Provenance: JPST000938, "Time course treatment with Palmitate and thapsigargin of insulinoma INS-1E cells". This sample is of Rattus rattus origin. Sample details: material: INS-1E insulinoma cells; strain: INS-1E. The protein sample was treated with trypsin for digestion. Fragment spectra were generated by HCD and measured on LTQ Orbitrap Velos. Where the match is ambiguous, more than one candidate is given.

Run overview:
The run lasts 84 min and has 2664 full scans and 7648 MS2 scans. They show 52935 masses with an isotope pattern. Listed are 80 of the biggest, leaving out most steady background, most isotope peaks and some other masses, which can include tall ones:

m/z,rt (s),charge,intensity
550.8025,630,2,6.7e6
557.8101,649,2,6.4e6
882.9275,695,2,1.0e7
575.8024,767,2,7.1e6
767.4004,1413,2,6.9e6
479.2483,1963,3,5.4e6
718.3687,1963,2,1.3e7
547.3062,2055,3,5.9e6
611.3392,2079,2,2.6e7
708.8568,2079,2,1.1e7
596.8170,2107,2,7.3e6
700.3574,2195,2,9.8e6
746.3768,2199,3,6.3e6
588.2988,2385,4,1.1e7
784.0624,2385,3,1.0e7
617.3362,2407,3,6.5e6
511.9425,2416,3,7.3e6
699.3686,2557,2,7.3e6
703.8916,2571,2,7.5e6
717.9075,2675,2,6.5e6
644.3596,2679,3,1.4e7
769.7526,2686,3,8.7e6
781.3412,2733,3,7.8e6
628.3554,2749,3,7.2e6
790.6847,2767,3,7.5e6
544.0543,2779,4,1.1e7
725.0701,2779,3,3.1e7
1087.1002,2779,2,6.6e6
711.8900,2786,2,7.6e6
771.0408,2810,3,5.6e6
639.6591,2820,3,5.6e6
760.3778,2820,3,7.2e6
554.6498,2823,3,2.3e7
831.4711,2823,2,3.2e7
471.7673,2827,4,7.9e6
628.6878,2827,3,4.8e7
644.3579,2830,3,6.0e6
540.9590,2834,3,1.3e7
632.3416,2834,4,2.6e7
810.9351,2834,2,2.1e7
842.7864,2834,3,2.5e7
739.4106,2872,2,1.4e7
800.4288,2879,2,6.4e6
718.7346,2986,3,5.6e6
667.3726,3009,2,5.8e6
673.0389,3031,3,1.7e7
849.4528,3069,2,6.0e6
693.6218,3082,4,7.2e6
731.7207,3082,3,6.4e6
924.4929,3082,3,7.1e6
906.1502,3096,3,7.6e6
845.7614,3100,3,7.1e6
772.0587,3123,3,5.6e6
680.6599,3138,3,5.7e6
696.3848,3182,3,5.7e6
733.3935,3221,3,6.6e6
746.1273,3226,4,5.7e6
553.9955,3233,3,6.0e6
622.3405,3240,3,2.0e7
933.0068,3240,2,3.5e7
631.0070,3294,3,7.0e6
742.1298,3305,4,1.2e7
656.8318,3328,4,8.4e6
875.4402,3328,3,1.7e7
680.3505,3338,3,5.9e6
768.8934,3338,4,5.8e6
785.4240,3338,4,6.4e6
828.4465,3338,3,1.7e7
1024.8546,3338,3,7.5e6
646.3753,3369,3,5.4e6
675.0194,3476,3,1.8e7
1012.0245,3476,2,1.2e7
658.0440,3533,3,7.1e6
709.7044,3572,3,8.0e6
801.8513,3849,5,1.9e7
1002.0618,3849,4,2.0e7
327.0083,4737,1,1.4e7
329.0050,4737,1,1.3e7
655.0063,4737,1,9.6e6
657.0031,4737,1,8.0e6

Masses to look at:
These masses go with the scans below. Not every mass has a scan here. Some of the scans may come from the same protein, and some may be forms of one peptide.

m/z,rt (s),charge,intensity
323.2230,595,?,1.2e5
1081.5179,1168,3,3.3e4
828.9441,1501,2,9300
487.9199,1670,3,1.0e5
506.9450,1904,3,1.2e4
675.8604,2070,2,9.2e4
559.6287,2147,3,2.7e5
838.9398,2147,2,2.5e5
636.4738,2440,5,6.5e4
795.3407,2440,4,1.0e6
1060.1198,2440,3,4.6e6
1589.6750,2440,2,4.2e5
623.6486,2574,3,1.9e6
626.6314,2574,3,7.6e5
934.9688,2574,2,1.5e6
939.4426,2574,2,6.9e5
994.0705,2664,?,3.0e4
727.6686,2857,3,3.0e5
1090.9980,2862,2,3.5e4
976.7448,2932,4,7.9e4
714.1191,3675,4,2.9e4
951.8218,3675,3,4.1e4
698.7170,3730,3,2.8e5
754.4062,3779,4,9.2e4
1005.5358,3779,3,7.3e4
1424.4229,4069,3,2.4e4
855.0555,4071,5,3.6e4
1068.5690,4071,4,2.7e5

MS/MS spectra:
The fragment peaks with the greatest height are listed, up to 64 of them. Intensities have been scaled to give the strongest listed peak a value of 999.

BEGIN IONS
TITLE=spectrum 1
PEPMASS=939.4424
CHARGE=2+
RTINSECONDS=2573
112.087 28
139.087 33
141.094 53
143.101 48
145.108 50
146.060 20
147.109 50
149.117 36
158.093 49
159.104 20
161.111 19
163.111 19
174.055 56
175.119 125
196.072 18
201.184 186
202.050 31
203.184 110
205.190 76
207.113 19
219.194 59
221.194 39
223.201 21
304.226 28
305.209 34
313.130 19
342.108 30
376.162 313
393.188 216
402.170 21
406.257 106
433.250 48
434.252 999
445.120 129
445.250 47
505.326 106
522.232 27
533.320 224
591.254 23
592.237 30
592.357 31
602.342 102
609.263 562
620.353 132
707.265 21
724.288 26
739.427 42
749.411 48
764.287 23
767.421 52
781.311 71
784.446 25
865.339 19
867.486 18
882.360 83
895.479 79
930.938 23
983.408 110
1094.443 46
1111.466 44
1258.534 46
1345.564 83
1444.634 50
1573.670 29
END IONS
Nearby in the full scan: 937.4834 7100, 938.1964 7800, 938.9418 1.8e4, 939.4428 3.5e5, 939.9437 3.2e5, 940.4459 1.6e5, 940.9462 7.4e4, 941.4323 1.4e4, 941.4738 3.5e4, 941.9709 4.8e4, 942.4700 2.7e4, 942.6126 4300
Peak annotations:
* 112.087 = immonium R-NH3
* 158.093 = y1-NH3
* 175.119 = y1
* 305.209 = cleaved tag
* 376.162 = y2-NH3
* 393.188 = y2
* 406.257 = a1
* 434.252 = b1
* 505.326 = a2
* 522.232 = y3
* 533.320 = b2
* 591.254 = y4-H2O
* 592.237 = y4-NH3
* 592.357 = a3
* 602.342 = b3-H2O
* 609.263 = y4
* 620.353 = b3
* 707.265 = y5-NH3
* 724.288 = y5
* 739.427 = a4
* 749.411 = b4-H2O
* 764.287 = y6-NH3
* 767.421 = b4
* 781.311 = y6
* 865.339 = y7-NH3
* 867.486 = a5
* 882.360 = y7
* 895.479 = b5
* 930.938 = prec-NH3^2
* 983.408 = y8
* 1094.443 = y9-NH3
* 1111.466 = y9
* 1258.534 = y10
* 1345.564 = y11
* 1444.634 = y12
Rank 1: [iTRAQ8plex]-EVSFQTTGDSEW[Dioxidation]R, probability 0.90

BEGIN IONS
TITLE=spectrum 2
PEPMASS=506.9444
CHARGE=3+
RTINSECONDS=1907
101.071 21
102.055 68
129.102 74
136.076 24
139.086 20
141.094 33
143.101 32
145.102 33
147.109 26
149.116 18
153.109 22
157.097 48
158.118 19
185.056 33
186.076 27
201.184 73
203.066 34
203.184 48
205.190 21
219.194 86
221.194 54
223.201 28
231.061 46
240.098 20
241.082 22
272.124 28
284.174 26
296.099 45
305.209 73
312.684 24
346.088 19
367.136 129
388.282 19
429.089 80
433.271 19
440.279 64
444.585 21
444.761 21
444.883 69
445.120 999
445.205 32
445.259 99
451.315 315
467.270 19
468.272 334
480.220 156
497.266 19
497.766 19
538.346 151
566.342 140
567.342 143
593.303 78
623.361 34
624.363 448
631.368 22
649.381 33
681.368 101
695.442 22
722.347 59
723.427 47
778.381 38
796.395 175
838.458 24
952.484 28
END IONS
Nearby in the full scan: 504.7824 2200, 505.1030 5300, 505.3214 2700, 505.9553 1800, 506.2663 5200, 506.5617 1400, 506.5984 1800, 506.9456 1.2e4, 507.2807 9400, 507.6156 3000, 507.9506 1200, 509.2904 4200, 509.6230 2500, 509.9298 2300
Peak annotations:
* 136.076 = immonium Y
* 272.124 = GVD internal
* 305.209 = cleaved tag
* 346.088 = DDD internal
* 440.279 = a1
* 451.315 = y1
* 468.272 = b1
* 566.342 = y2
* 567.342 = b2
* 624.363 = b3
* 681.368 = y3
* 695.442 = a4
* 723.427 = b4
* 778.381 = y4-H2O
* 796.395 = y4
* 838.458 = b5
* 952.484 = y6
Rank 1: [iTRAQ8plex]-YVGVDDDK[iTRAQ8plex], probability 0.99

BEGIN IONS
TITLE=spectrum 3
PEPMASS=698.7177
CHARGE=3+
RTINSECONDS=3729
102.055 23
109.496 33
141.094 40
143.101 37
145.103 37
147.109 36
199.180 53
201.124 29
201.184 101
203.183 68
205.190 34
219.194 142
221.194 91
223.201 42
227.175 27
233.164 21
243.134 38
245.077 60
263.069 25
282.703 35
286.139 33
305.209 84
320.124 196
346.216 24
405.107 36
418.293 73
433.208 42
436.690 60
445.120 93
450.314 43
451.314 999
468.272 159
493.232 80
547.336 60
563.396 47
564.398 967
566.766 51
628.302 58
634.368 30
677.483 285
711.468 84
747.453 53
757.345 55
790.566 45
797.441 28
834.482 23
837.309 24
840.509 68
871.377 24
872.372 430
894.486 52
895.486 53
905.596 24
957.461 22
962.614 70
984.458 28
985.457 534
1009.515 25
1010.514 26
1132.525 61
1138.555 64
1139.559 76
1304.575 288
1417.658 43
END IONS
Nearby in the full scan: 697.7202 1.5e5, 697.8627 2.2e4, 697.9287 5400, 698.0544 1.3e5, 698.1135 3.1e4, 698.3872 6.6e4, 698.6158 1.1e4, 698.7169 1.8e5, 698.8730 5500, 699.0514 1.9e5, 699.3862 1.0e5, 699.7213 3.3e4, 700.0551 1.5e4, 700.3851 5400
Peak annotations:
* 102.055 = immonium E
* 199.180 = LL-CO internal
* 227.175 = LL internal
* 245.077 = ED internal
* 282.703 = y2^2
* 286.139 = GDL internal
* 305.209 = cleaved tag
* 320.124 = FGD internal
* 405.107 = C[Carbamidomethyl]ED internal
* 433.208 = DLFG internal
* 451.314 = y1
* 468.272 = b1
* 564.398 = y2
* 628.302 = b2
* 677.483 = y3
* 757.345 = b3
* 790.566 = y4
* 872.372 = b4
* 905.596 = y5
* 957.461 = a5
* 962.614 = y6
* 985.457 = b5
* 1132.525 = b6
* 1304.575 = b8
* 1417.658 = b9
Rank 1: [iTRAQ8plex]-YC[Carbamidomethyl]EDLFGDLLLK[iTRAQ8plex], probability 0.99
Likely co-fragmented peptide: [iTRAQ8plex]-IESLM[Oxidation]DEIEFLK[iTRAQ8plex] (3+, m/z 697.72): b2 547.336, b3 634.368, y3 711.468, b4 747.453, y4 840.509, b5 894.486, b6 1009.515, b7 1138.555

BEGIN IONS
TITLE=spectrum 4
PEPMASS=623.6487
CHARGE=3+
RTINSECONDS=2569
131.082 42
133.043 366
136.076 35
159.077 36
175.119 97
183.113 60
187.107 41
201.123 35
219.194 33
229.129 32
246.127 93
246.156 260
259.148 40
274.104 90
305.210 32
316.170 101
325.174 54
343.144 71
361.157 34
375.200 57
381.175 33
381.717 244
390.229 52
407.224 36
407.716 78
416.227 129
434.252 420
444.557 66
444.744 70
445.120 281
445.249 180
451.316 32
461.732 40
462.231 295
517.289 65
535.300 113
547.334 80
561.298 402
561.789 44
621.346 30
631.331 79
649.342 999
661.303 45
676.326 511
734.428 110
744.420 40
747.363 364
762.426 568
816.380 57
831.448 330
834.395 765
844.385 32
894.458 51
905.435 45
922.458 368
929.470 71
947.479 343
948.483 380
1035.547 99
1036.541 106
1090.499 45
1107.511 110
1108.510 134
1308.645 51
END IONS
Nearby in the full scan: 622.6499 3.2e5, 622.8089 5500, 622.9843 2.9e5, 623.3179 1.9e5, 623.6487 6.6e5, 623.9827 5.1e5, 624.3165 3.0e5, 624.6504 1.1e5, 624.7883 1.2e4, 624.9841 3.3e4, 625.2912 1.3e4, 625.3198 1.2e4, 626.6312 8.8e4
Peak annotations:
* 131.082 = SA-CO internal
* 133.043 = immonium C(cam)
* 159.077 = SA internal
* 175.119 = y1
* 183.113 = LS-H2O internal
* 187.107 = VS internal
* 201.123 = LS internal
* 229.129 = y2-NH3
* 246.156 = y2
* 274.104 = SAD internal
* 305.210 = cleaved tag
* 343.144 = C[Carbamidomethyl]LS-H2O internal
* 361.157 = C[Carbamidomethyl]LS internal
* 375.200 = y3
* 434.252 = b1
* 462.231 = y4
* 517.289 = b2-H2O
* 535.300 = b2
* 561.298 = y5
* 621.346 = a3
* 631.331 = b3-H2O
* 649.342 = b3
* 676.326 = y6
* 734.428 = a4
* 744.420 = b4-H2O
* 747.363 = y7
* 762.426 = b4
* 816.380 = y8-H2O
* 834.395 = y8
* 894.458 = a5
* 905.435 = b5-NH3
* 922.458 = b5
* 929.470 = y9-H2O
* 947.479 = y9
* 948.483 = y9 M+1
* 1035.547 = b6
* 1036.541 = b6 M+1
* 1107.511 = y10
* 1108.510 = y10 M+1
* 1308.645 = b9
Rank 1: [iTRAQ8plex]-ETNLC[Carbamidomethyl]LSADVSEAR, probability 0.99

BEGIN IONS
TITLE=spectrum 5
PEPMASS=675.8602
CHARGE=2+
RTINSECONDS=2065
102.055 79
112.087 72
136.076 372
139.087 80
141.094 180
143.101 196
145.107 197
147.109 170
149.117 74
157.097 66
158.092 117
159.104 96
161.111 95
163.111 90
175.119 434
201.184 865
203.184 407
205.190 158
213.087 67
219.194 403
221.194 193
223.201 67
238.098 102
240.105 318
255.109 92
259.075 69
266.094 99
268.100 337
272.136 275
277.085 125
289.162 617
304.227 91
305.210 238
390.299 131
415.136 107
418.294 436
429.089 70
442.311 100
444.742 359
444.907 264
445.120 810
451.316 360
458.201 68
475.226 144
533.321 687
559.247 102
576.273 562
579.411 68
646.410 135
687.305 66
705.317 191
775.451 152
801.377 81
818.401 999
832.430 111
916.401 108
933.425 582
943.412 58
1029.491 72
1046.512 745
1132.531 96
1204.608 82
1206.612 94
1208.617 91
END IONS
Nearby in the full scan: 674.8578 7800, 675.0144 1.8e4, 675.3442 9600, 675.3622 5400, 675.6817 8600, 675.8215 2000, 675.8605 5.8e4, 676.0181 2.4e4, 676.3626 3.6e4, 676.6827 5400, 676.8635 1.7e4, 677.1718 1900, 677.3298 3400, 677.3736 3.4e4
Peak annotations:
* 102.055 = immonium E
* 112.087 = immonium R-NH3
* 158.092 = y1-NH3
* 175.119 = y1
* 272.136 = y2-NH3
* 289.162 = y2
* 305.210 = cleaved tag
* 390.299 = a1
* 418.294 = b1
* 458.201 = y4-NH3
* 475.226 = y4
* 533.321 = b2
* 559.247 = y5-NH3
* 576.273 = y5
* 646.410 = b3
* 687.305 = y6-H2O
* 705.317 = y6
* 775.451 = b4
* 801.377 = y7-NH3
* 818.401 = y7
* 916.401 = y8-NH3
* 933.425 = y8
Rank 1: [iTRAQ8plex]-IDLETGENR, probability 0.99

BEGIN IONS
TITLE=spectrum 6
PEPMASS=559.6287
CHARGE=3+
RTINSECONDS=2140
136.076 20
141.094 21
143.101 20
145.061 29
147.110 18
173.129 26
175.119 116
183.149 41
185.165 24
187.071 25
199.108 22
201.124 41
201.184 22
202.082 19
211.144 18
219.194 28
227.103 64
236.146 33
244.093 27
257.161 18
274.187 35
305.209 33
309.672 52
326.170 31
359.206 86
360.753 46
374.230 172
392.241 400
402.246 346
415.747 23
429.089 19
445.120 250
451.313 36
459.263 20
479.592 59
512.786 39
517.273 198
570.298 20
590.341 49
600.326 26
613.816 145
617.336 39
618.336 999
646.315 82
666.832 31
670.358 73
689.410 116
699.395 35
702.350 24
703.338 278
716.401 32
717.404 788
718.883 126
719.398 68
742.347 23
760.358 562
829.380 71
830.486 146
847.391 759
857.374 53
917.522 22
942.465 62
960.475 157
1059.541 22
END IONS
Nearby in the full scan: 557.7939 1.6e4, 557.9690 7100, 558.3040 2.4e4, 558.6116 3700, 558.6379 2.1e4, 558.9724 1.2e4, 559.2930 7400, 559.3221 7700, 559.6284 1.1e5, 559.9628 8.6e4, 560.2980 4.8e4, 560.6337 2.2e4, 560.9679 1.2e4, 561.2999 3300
Peak annotations:
* 145.061 = SG internal
* 173.129 = LS-CO internal
* 175.119 = y1
* 187.071 = GE internal
* 199.108 = PE-CO internal
* 201.124 = LS internal
* 202.082 = SGG internal
* 227.103 = PE internal
* 244.093 = GGE internal
* 257.161 = y2-NH3
* 274.187 = y2
* 305.209 = cleaved tag
* 326.170 = PEV internal
* 392.241 = b1
* 402.246 = y4
* 517.273 = y5
* 590.341 = a3
* 600.326 = b3-H2O
* 618.336 = b3
* 646.315 = y6
* 689.410 = a4
* 699.395 = b4-H2O
* 703.338 = y7
* 717.404 = b4
* 742.347 = y8-H2O
* 760.358 = y8
* 829.380 = y9-H2O
* 830.486 = b5
* 847.391 = y9
* 917.522 = b6
* 942.465 = y10-H2O
* 960.475 = y10
* 1059.541 = y11
Rank 1: [iTRAQ8plex]-SPEVLSGGEDGAVR, probability 0.99

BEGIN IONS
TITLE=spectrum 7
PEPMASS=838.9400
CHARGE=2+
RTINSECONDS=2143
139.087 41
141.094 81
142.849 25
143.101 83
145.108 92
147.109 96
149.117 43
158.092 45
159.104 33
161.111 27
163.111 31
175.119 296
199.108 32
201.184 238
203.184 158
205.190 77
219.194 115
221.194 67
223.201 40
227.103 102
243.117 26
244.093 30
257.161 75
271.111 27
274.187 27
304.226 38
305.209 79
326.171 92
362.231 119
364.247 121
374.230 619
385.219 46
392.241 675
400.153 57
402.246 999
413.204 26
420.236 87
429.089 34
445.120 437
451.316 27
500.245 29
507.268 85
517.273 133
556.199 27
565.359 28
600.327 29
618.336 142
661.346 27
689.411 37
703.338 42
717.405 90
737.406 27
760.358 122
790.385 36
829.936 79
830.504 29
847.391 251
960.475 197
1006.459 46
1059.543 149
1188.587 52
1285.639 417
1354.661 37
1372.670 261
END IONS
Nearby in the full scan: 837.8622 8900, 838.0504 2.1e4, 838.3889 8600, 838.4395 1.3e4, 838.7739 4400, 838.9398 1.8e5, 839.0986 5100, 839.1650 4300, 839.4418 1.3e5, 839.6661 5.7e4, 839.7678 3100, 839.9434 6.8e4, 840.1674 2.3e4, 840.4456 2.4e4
Same neutral mass as scan 6, at another charge and at about the same time. Recurring here: that scan's y2, y4, y5, y7, y8, y9, y10 and y11.
Peak annotations:
* 158.092 = y1-NH3
* 175.119 = y1
* 199.108 = PE-CO internal
* 227.103 = PE internal
* 244.093 = GGE internal
* 257.161 = y2-NH3
* 274.187 = y2
* 305.209 = cleaved tag
* 326.171 = PEV internal
* 364.247 = a1
* 385.219 = y4-NH3
* 392.241 = b1
* 402.246 = y4
* 500.245 = y5-NH3
* 517.273 = y5
* 600.327 = b3-H2O
* 618.336 = b3
* 689.411 = a4
* 703.338 = y7
* 717.405 = b4
* 760.358 = y8
* 829.936 = prec-H2O^2
* 847.391 = y9
* 960.475 = y10
* 1059.543 = y11
* 1188.587 = y12
* 1285.639 = y13
Rank 1: [iTRAQ8plex]-SPEVLSGGEDGAVR, probability 0.99

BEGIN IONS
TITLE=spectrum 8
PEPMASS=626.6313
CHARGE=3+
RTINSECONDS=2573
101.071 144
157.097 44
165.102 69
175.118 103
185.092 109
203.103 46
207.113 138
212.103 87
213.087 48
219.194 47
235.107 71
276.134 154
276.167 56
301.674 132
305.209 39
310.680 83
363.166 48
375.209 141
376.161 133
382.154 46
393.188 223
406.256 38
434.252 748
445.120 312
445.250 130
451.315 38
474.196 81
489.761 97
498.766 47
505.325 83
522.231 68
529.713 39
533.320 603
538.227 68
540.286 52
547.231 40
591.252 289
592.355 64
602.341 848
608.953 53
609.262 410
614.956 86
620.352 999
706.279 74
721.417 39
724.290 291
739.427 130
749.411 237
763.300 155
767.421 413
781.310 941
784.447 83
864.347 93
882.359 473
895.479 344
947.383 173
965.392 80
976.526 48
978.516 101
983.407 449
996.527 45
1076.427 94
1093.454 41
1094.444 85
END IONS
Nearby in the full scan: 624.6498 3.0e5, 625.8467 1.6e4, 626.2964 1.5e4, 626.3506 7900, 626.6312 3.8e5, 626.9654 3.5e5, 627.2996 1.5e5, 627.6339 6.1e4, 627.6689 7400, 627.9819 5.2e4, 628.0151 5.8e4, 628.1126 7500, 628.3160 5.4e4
Same neutral mass as scan 1, at another charge and at about the same time. Recurring here: scan 1's y1, y2, y3, y4, y5, y6, y7 and y8.
Peak annotations:
* 101.071 = immonium Q
* 175.118 = y1
* 185.092 = TT-H2O internal
* 203.103 = TT internal
* 207.113 = SF-CO internal
* 235.107 = SF internal
* 276.134 = FQ internal
* 305.209 = cleaved tag
* 363.166 = SFQ internal
* 376.161 = y2-NH3
* 382.154 = y6-H2O^2
* 393.188 = y2
* 406.256 = a1
* 434.252 = b1
* 505.325 = a2
* 522.231 = y3
* 533.320 = b2
* 547.231 = y9-H2O^2
* 591.252 = y4-H2O
* 592.355 = a3
* 602.341 = b3-H2O
* 609.262 = y4
* 620.352 = b3
* 706.279 = y5-H2O
* 724.290 = y5
* 739.427 = a4
* 749.411 = b4-H2O
* 763.300 = y6-H2O
* 767.421 = b4
* 781.310 = y6
* 864.347 = y7-H2O
* 882.359 = y7
* 895.479 = b5
* 965.392 = y8-H2O
* 978.516 = b6-H2O
* 983.407 = y8
* 996.527 = b6
* 1093.454 = y9-H2O
* 1094.444 = y9-NH3
Rank 1: [iTRAQ8plex]-EVSFQTTGDSEW[Dioxidation]R, probability 0.85

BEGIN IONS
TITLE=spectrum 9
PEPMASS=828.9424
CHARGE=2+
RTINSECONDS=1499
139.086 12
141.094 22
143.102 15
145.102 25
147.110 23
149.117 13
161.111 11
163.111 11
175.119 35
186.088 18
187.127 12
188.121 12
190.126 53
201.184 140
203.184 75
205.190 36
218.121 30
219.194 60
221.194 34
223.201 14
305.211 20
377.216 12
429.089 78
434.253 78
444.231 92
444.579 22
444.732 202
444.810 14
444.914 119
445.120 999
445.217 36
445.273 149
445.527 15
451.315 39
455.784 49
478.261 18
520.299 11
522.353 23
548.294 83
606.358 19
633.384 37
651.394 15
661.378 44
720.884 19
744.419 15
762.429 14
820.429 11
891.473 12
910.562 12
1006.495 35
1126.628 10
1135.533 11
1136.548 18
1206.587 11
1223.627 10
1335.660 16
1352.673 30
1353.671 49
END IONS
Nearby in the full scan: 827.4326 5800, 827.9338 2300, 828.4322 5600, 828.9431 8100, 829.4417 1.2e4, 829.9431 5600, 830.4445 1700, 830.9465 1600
Peak annotations:
* 305.211 = cleaved tag
* 434.253 = b1
* 451.315 = y1
* 520.299 = a2
* 522.353 = y2
* 548.294 = b2
* 633.384 = a3
* 651.394 = y3
* 661.378 = b3
* 744.419 = b4-H2O
* 762.429 = b4
* 820.429 = prec-NH3^2
* 891.473 = b5
* 1006.495 = b6
* 1135.533 = b7
* 1223.627 = y8
Rank 1: [iTRAQ8plex]-ENITEDEAK[iTRAQ8plex], probability 0.90

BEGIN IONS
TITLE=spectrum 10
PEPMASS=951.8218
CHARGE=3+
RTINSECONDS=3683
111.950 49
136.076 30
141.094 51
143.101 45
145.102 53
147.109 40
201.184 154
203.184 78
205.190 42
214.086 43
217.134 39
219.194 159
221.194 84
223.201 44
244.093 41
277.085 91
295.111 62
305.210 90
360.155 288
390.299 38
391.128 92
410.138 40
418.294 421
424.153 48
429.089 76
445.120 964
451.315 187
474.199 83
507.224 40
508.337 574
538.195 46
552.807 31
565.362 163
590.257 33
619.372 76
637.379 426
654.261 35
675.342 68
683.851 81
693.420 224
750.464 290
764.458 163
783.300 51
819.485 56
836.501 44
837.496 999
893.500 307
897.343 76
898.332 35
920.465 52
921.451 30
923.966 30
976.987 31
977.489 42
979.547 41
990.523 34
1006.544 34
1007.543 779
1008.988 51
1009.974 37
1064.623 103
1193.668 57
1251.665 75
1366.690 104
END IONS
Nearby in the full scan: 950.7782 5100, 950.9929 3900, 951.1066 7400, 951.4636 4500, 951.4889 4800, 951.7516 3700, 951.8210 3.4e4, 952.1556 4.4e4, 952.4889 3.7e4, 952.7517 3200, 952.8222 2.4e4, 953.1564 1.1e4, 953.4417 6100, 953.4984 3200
Peak annotations:
* 244.093 = EN internal
* 277.085 = M[Oxidation]E internal
* 295.111 = FM[Oxidation] internal
* 305.210 = cleaved tag
* 360.155 = PFD internal
* 390.299 = a1
* 391.128 = M[Oxidation]EN internal
* 410.138 = DFM[Oxidation] internal
* 418.294 = b1
* 424.153 = FM[Oxidation]E internal
* 451.315 = y1
* 474.199 = NPFD internal
* 507.224 = PFDF internal
* 508.337 = y2
* 538.195 = FM[Oxidation]EN internal
* 565.362 = b2
* 619.372 = y3-H2O
* 637.379 = y3
* 654.261 = PFDFM[Oxidation] internal
* 693.420 = b3
* 750.464 = y4
* 764.458 = b4
* 783.300 = PFDFM[Oxidation]E internal
* 819.485 = y5-H2O
* 837.496 = y5
* 893.500 = b5
* 923.966 = y13^2
* 979.547 = a6
* 990.523 = b6-NH3
* 1007.543 = b6
* 1064.623 = y7
* 1193.668 = y8
* 1251.665 = b8
* 1366.690 = b9
Rank 1: [iTRAQ8plex]-IFQAENPFDFM[Oxidation]ENISLEGK[iTRAQ8plex], probability 0.99

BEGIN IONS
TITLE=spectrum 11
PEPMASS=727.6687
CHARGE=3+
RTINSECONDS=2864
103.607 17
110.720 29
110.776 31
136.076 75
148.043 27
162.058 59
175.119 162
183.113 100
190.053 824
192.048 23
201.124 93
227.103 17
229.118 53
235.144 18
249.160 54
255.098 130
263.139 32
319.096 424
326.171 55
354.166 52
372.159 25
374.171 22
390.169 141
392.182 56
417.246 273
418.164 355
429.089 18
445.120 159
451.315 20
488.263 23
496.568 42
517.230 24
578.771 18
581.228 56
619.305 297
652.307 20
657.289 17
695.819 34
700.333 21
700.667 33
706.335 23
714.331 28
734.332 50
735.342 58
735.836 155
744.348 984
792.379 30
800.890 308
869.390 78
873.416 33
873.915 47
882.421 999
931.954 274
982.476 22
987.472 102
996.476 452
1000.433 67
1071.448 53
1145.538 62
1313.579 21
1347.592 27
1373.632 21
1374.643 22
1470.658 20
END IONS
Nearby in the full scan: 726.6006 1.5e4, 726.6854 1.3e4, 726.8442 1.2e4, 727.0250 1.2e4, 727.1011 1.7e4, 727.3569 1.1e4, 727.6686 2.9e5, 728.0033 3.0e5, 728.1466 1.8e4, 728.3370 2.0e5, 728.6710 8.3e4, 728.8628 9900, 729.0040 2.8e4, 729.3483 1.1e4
Peak annotations:
* 136.076 = immonium Y
* 162.058 = a1
* 175.119 = y1
* 190.053 = b1
* 201.124 = EV-CO internal
* 229.118 = EV internal
* 235.144 = VY-CO internal
* 255.098 = b2-CH4SO
* 263.139 = VY internal
* 319.096 = b2
* 354.166 = b3-CH4SO
* 374.171 = EVY-H2O internal
* 390.169 = a3
* 392.182 = EVY internal
* 417.246 = y3
* 418.164 = b3
* 488.263 = PSFR internal
* 517.230 = b4-CH4SO
* 578.771 = y9^2
* 581.228 = b4
* 619.305 = y5
* 652.307 = y10^2
* 695.819 = y11^2
* 706.335 = prec-CH4SO^3
* 734.332 = y6
* 735.342 = y12-H2O^2
* 735.836 = y12-NH3^2
* 744.348 = y12^2
* 792.379 = y13-NH3^2
* 800.890 = y13^2
* 873.416 = y14-H2O^2
* 873.915 = y14-NH3^2
* 882.421 = y14^2
* 931.954 = y15^2
* 987.472 = y16-H2O^2
* 996.476 = y16^2
* 1000.433 = y8
* 1470.658 = y12-NH3
Rank 1: [Acetyl]-M[Oxidation]EVYIPSFRHEDSDLER, probability 0.99

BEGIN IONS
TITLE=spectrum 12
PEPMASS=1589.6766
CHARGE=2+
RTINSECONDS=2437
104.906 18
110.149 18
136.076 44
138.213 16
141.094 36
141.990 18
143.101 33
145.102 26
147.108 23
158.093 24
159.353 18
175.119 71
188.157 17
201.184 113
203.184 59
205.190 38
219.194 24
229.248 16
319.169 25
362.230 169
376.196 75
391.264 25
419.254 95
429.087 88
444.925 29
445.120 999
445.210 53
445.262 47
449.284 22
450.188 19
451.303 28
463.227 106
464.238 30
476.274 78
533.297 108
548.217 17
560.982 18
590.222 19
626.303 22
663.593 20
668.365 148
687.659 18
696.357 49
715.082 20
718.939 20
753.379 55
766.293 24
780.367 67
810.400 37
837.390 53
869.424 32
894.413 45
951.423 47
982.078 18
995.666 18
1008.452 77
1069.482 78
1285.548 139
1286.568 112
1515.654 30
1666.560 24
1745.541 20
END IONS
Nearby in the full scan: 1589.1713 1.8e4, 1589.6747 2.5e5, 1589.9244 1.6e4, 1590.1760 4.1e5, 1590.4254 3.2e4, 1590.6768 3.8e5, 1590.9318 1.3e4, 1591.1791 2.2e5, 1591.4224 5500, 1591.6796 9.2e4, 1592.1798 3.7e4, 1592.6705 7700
Peak annotations:
* 136.076 = immonium Y
* 158.093 = y1-NH3
* 175.119 = y1
* 319.169 = y3
* 362.230 = b1
* 376.196 = y4
* 391.264 = a2
* 419.254 = b2
* 445.210 = y5-H2O
* 463.227 = y5
* 464.238 = y5 M+1
* 476.274 = b3
* 533.297 = b4
* 626.303 = y6
* 668.365 = a5
* 696.357 = b5
* 753.379 = b6
* 780.367 = y8
* 810.400 = b7
* 837.390 = y9
* 894.413 = y10
* 951.423 = y11
* 1008.452 = y12
* 1069.482 = b10
* 1285.548 = y15
* 1286.568 = y15 M+1
Rank 1: [iTRAQ8plex]-GGGGYGGSGDGYNGFGNDGGYGGGGPGYSGGSR, probability 0.99

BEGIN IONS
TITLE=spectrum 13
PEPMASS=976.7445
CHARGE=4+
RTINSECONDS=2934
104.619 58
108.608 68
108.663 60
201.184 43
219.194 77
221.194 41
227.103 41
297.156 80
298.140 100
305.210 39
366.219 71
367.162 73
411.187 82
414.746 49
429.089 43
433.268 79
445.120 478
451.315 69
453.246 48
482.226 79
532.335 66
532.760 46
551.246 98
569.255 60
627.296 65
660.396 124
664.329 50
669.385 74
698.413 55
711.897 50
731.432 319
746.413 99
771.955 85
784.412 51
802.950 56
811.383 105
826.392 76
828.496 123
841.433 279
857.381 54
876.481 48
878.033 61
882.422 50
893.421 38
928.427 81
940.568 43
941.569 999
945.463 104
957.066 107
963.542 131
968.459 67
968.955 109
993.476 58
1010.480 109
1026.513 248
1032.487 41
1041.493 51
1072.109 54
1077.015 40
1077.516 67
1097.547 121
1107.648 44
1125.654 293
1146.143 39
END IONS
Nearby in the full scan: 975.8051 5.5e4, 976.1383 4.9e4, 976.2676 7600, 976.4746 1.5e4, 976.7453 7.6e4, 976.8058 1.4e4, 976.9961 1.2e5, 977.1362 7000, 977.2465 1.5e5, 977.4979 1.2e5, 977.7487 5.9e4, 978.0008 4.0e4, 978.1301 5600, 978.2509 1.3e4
Peak annotations:
* 227.103 = PE internal
* 297.156 = QAP internal
* 298.140 = PEA internal
* 305.210 = cleaved tag
* 411.187 = PSPE internal
* 433.268 = b1
* 451.315 = y1
* 453.246 = PAQGV internal
* 482.226 = PSPEA internal
* 532.335 = b2
* 569.255 = PSPEAS internal
* 627.296 = PEASLE internal
* 660.396 = b3
* 669.385 = y2
* 731.432 = b4
* 784.412 = y3
* 841.433 = y4
* 893.421 = y13^2
* 941.569 = b6
* 968.459 = y15-H2O^2
* 968.955 = y15-NH3^2
* 1026.513 = y6
* 1032.487 = y16-H2O^2
* 1041.493 = y16^2
* 1077.015 = y17^2
* 1077.516 = y17^2 M+1
* 1097.547 = y7
* 1107.648 = b8-H2O
* 1125.654 = b8
Rank 1: [iTRAQ8plex]-QVQAPLPSPEASLEAQPAQGVM[Oxidation]EQAGQGDW[Dioxidation]K[iTRAQ8plex], probability 0.70; [iTRAQ8plex]-QVQAPLPSPEASLEAQP[Oxidation]AQGVMEQAGQGDW[Dioxidation]K[iTRAQ8plex], probability 0.20
The site of the modification is ambiguous.

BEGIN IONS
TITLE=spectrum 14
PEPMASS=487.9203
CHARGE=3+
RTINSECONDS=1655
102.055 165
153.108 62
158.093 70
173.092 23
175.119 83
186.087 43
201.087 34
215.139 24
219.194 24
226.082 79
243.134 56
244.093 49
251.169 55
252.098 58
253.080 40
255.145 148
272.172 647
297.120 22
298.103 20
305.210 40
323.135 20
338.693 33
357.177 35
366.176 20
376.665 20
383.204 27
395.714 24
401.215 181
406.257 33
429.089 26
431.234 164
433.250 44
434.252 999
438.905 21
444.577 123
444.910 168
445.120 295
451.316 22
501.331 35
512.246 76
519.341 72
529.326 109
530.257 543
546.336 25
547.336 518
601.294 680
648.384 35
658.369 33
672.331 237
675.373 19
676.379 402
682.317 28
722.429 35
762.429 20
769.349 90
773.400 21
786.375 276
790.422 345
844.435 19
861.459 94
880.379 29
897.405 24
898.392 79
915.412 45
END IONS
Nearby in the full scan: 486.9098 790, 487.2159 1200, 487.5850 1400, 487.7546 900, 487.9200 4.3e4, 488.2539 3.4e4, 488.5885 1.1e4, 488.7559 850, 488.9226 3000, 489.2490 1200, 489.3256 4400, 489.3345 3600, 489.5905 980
Peak annotations:
* 102.055 = immonium E
* 158.093 = y1-NH3
* 173.092 = AE-CO internal
* 175.119 = y1
* 186.087 = NA internal
* 201.087 = AE internal
* 215.139 = IE-CO internal
* 226.082 = EN-H2O internal
* 243.134 = IE internal
* 244.093 = EN internal
* 255.145 = y2-NH3
* 272.172 = y2
* 305.210 = cleaved tag
* 357.177 = IEN internal
* 383.204 = y3-H2O
* 401.215 = y3
* 406.257 = a1
* 434.252 = b1
* 512.246 = y4-H2O
* 519.341 = a2
* 529.326 = b2-H2O
* 530.257 = y4
* 547.336 = b2
* 601.294 = y5
* 648.384 = a3
* 658.369 = b3-H2O
* 672.331 = y6
* 676.379 = b3
* 762.429 = a4
* 769.349 = y7-NH3
* 773.400 = b4-NH3
* 786.375 = y7
* 790.422 = b4
* 844.435 = b5-NH3
* 861.459 = b5
* 897.405 = y8-H2O
* 898.392 = y8-NH3
* 915.412 = y8
Rank 1: [iTRAQ8plex]-EIENAAEEPR, probability 0.99

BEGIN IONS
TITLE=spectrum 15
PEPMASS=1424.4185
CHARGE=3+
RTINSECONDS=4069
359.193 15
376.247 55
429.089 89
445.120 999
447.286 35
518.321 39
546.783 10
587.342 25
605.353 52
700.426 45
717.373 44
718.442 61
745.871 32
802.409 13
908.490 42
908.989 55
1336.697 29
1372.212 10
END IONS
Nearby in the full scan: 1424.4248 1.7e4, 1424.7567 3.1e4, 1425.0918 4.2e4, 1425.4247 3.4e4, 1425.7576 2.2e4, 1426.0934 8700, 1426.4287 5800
Peak annotations:
* 359.193 = y6^2
* 376.247 = b1
* 447.286 = b2
* 518.321 = b3
* 546.783 = y9^2
* 587.342 = b4-H2O
* 605.353 = b4
* 700.426 = b5-H2O
* 717.373 = y6
* 718.442 = b5
* 745.871 = y13^2
* 802.409 = y14^2
* 908.490 = y16^2
* 908.989 = y16^2 M+1
Rank 1: [iTRAQ8plex]-AAASIPETEELIAPGTPIQFDIVLPATEFLDQNRGSR, probability 0.90

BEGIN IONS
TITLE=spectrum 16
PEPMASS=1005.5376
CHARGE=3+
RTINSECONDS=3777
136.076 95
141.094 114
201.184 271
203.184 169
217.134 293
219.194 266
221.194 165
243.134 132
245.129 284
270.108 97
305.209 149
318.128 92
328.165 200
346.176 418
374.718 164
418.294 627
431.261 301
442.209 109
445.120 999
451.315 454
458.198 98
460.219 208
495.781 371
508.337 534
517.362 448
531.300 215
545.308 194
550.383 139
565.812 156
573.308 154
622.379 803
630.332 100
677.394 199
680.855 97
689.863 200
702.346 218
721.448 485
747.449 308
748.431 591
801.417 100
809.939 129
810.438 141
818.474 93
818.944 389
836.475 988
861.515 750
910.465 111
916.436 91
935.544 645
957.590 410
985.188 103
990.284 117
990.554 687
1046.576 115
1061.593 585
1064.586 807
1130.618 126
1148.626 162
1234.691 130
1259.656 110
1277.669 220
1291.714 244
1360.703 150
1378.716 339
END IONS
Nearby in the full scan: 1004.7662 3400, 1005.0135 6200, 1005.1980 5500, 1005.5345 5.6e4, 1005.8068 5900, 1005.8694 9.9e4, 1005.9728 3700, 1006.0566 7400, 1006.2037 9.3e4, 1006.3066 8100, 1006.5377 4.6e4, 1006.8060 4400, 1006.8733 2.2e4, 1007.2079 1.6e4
Peak annotations:
* 217.134 = PF-CO internal
* 243.134 = IE internal
* 245.129 = PF internal
* 305.209 = cleaved tag
* 318.128 = SET internal
* 328.165 = TPF-H2O internal
* 346.176 = TPF internal
* 418.294 = b1
* 451.315 = y1
* 460.219 = PFTGG internal
* 508.337 = y2
* 517.362 = b2
* 573.308 = PFTGGI internal
* 622.379 = y3
* 677.394 = b3
* 721.448 = y4
* 748.431 = b4
* 809.939 = y13-H2O^2
* 810.438 = y13-H2O^2 M+1
* 818.944 = y13^2
* 836.475 = y5
* 861.515 = b5
* 935.544 = y6
* 990.554 = b6
* 1046.576 = y7-H2O
* 1061.593 = b7
* 1064.586 = y7
* 1130.618 = b8-H2O
* 1148.626 = b8
* 1234.691 = y9
* 1259.656 = b9-H2O
* 1277.669 = b9
* 1291.714 = y10
* 1360.703 = b10-H2O
* 1378.716 = b10
Rank 1: [iTRAQ8plex]-IVC[Carbamidomethyl]AIEASETPFTGGIEVDVNGK[iTRAQ8plex], probability 0.99

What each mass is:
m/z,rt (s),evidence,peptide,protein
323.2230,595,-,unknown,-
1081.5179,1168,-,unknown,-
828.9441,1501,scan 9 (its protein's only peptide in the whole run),[iTRAQ8plex]-ENITEDEAK[iTRAQ8plex],Brox (rests on one peptide)
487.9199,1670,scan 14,[iTRAQ8plex]-EIENAAEEPR,Usp47 (or a close relative)
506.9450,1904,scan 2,[iTRAQ8plex]-YVGVDDDK[iTRAQ8plex],Ddx18
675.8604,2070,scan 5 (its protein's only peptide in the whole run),[iTRAQ8plex]-IDLETGENR,Lrp1 (rests on one peptide)
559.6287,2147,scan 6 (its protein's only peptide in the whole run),[iTRAQ8plex]-SPEVLSGGEDGAVR,Thoc6 (rests on one peptide)
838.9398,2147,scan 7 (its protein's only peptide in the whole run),[iTRAQ8plex]-SPEVLSGGEDGAVR,Thoc6 (rests on one peptide)
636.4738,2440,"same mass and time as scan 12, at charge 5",[iTRAQ8plex]-GGGGYGGSGDGYNGFGNDGGYGGGGPGYSGGSR,a variant or close relative of Hnrnpa1
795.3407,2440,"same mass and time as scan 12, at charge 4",[iTRAQ8plex]-GGGGYGGSGDGYNGFGNDGGYGGGGPGYSGGSR,a variant or close relative of Hnrnpa1
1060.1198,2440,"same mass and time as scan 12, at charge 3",[iTRAQ8plex]-GGGGYGGSGDGYNGFGNDGGYGGGGPGYSGGSR,a variant or close relative of Hnrnpa1
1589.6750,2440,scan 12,[iTRAQ8plex]-GGGGYGGSGDGYNGFGNDGGYGGGGPGYSGGSR,a variant or close relative of Hnrnpa1
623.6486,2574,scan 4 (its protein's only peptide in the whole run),[iTRAQ8plex]-ETNLC[Carbamidomethyl]LSADVSEAR,Umps (rests on one peptide)
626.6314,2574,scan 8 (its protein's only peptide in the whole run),[iTRAQ8plex]-EVSFQTTGDSEW[Dioxidation]R,C1qbp (rests on one peptide)
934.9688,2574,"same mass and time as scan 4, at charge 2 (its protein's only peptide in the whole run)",[iTRAQ8plex]-ETNLC[Carbamidomethyl]LSADVSEAR,Umps (rests on one peptide)
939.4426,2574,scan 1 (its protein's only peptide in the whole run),[iTRAQ8plex]-EVSFQTTGDSEW[Dioxidation]R,C1qbp (rests on one peptide)
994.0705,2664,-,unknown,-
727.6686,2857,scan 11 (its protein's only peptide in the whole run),[Acetyl]-M[Oxidation]EVYIPSFRHEDSDLER,Snx24 (rests on one peptide)
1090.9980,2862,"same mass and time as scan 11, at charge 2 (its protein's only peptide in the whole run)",[Acetyl]-M[Oxidation]EVYIPSFRHEDSDLER,Snx24 (rests on one peptide)
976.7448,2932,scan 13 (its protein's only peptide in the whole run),[iTRAQ8plex]-QVQAPLPSPEASLEAQPAQGVM[Oxidation]EQAGQGDW[Dioxidation]K[iTRAQ8plex] (site uncertain),Hlcs (rests on one peptide)
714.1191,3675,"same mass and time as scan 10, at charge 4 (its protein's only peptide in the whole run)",[iTRAQ8plex]-IFQAENPFDFM[Oxidation]ENISLEGK[iTRAQ8plex],Rrm2b (rests on one peptide)
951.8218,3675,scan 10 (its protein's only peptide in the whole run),[iTRAQ8plex]-IFQAENPFDFM[Oxidation]ENISLEGK[iTRAQ8plex],Rrm2b (rests on one peptide)
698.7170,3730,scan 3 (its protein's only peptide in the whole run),[iTRAQ8plex]-YC[Carbamidomethyl]EDLFGDLLLK[iTRAQ8plex],Plcb4 (rests on one peptide)
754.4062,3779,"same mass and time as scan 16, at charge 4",[iTRAQ8plex]-IVC[Carbamidomethyl]AIEASETPFTGGIEVDVNGK[iTRAQ8plex],Plxnb2
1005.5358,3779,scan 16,[iTRAQ8plex]-IVC[Carbamidomethyl]AIEASETPFTGGIEVDVNGK[iTRAQ8plex],Plxnb2
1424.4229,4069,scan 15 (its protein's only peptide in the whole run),[iTRAQ8plex]-AAASIPETEELIAPGTPIQFDIVLPATEFLDQNRGSR,Appl2 (rests on one peptide)
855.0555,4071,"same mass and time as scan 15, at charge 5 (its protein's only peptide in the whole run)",[iTRAQ8plex]-AAASIPETEELIAPGTPIQFDIVLPATEFLDQNRGSR,Appl2 (rests on one peptide)
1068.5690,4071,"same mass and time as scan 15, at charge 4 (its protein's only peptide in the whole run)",[iTRAQ8plex]-AAASIPETEELIAPGTPIQFDIVLPATEFLDQNRGSR,Appl2 (rests on one peptide)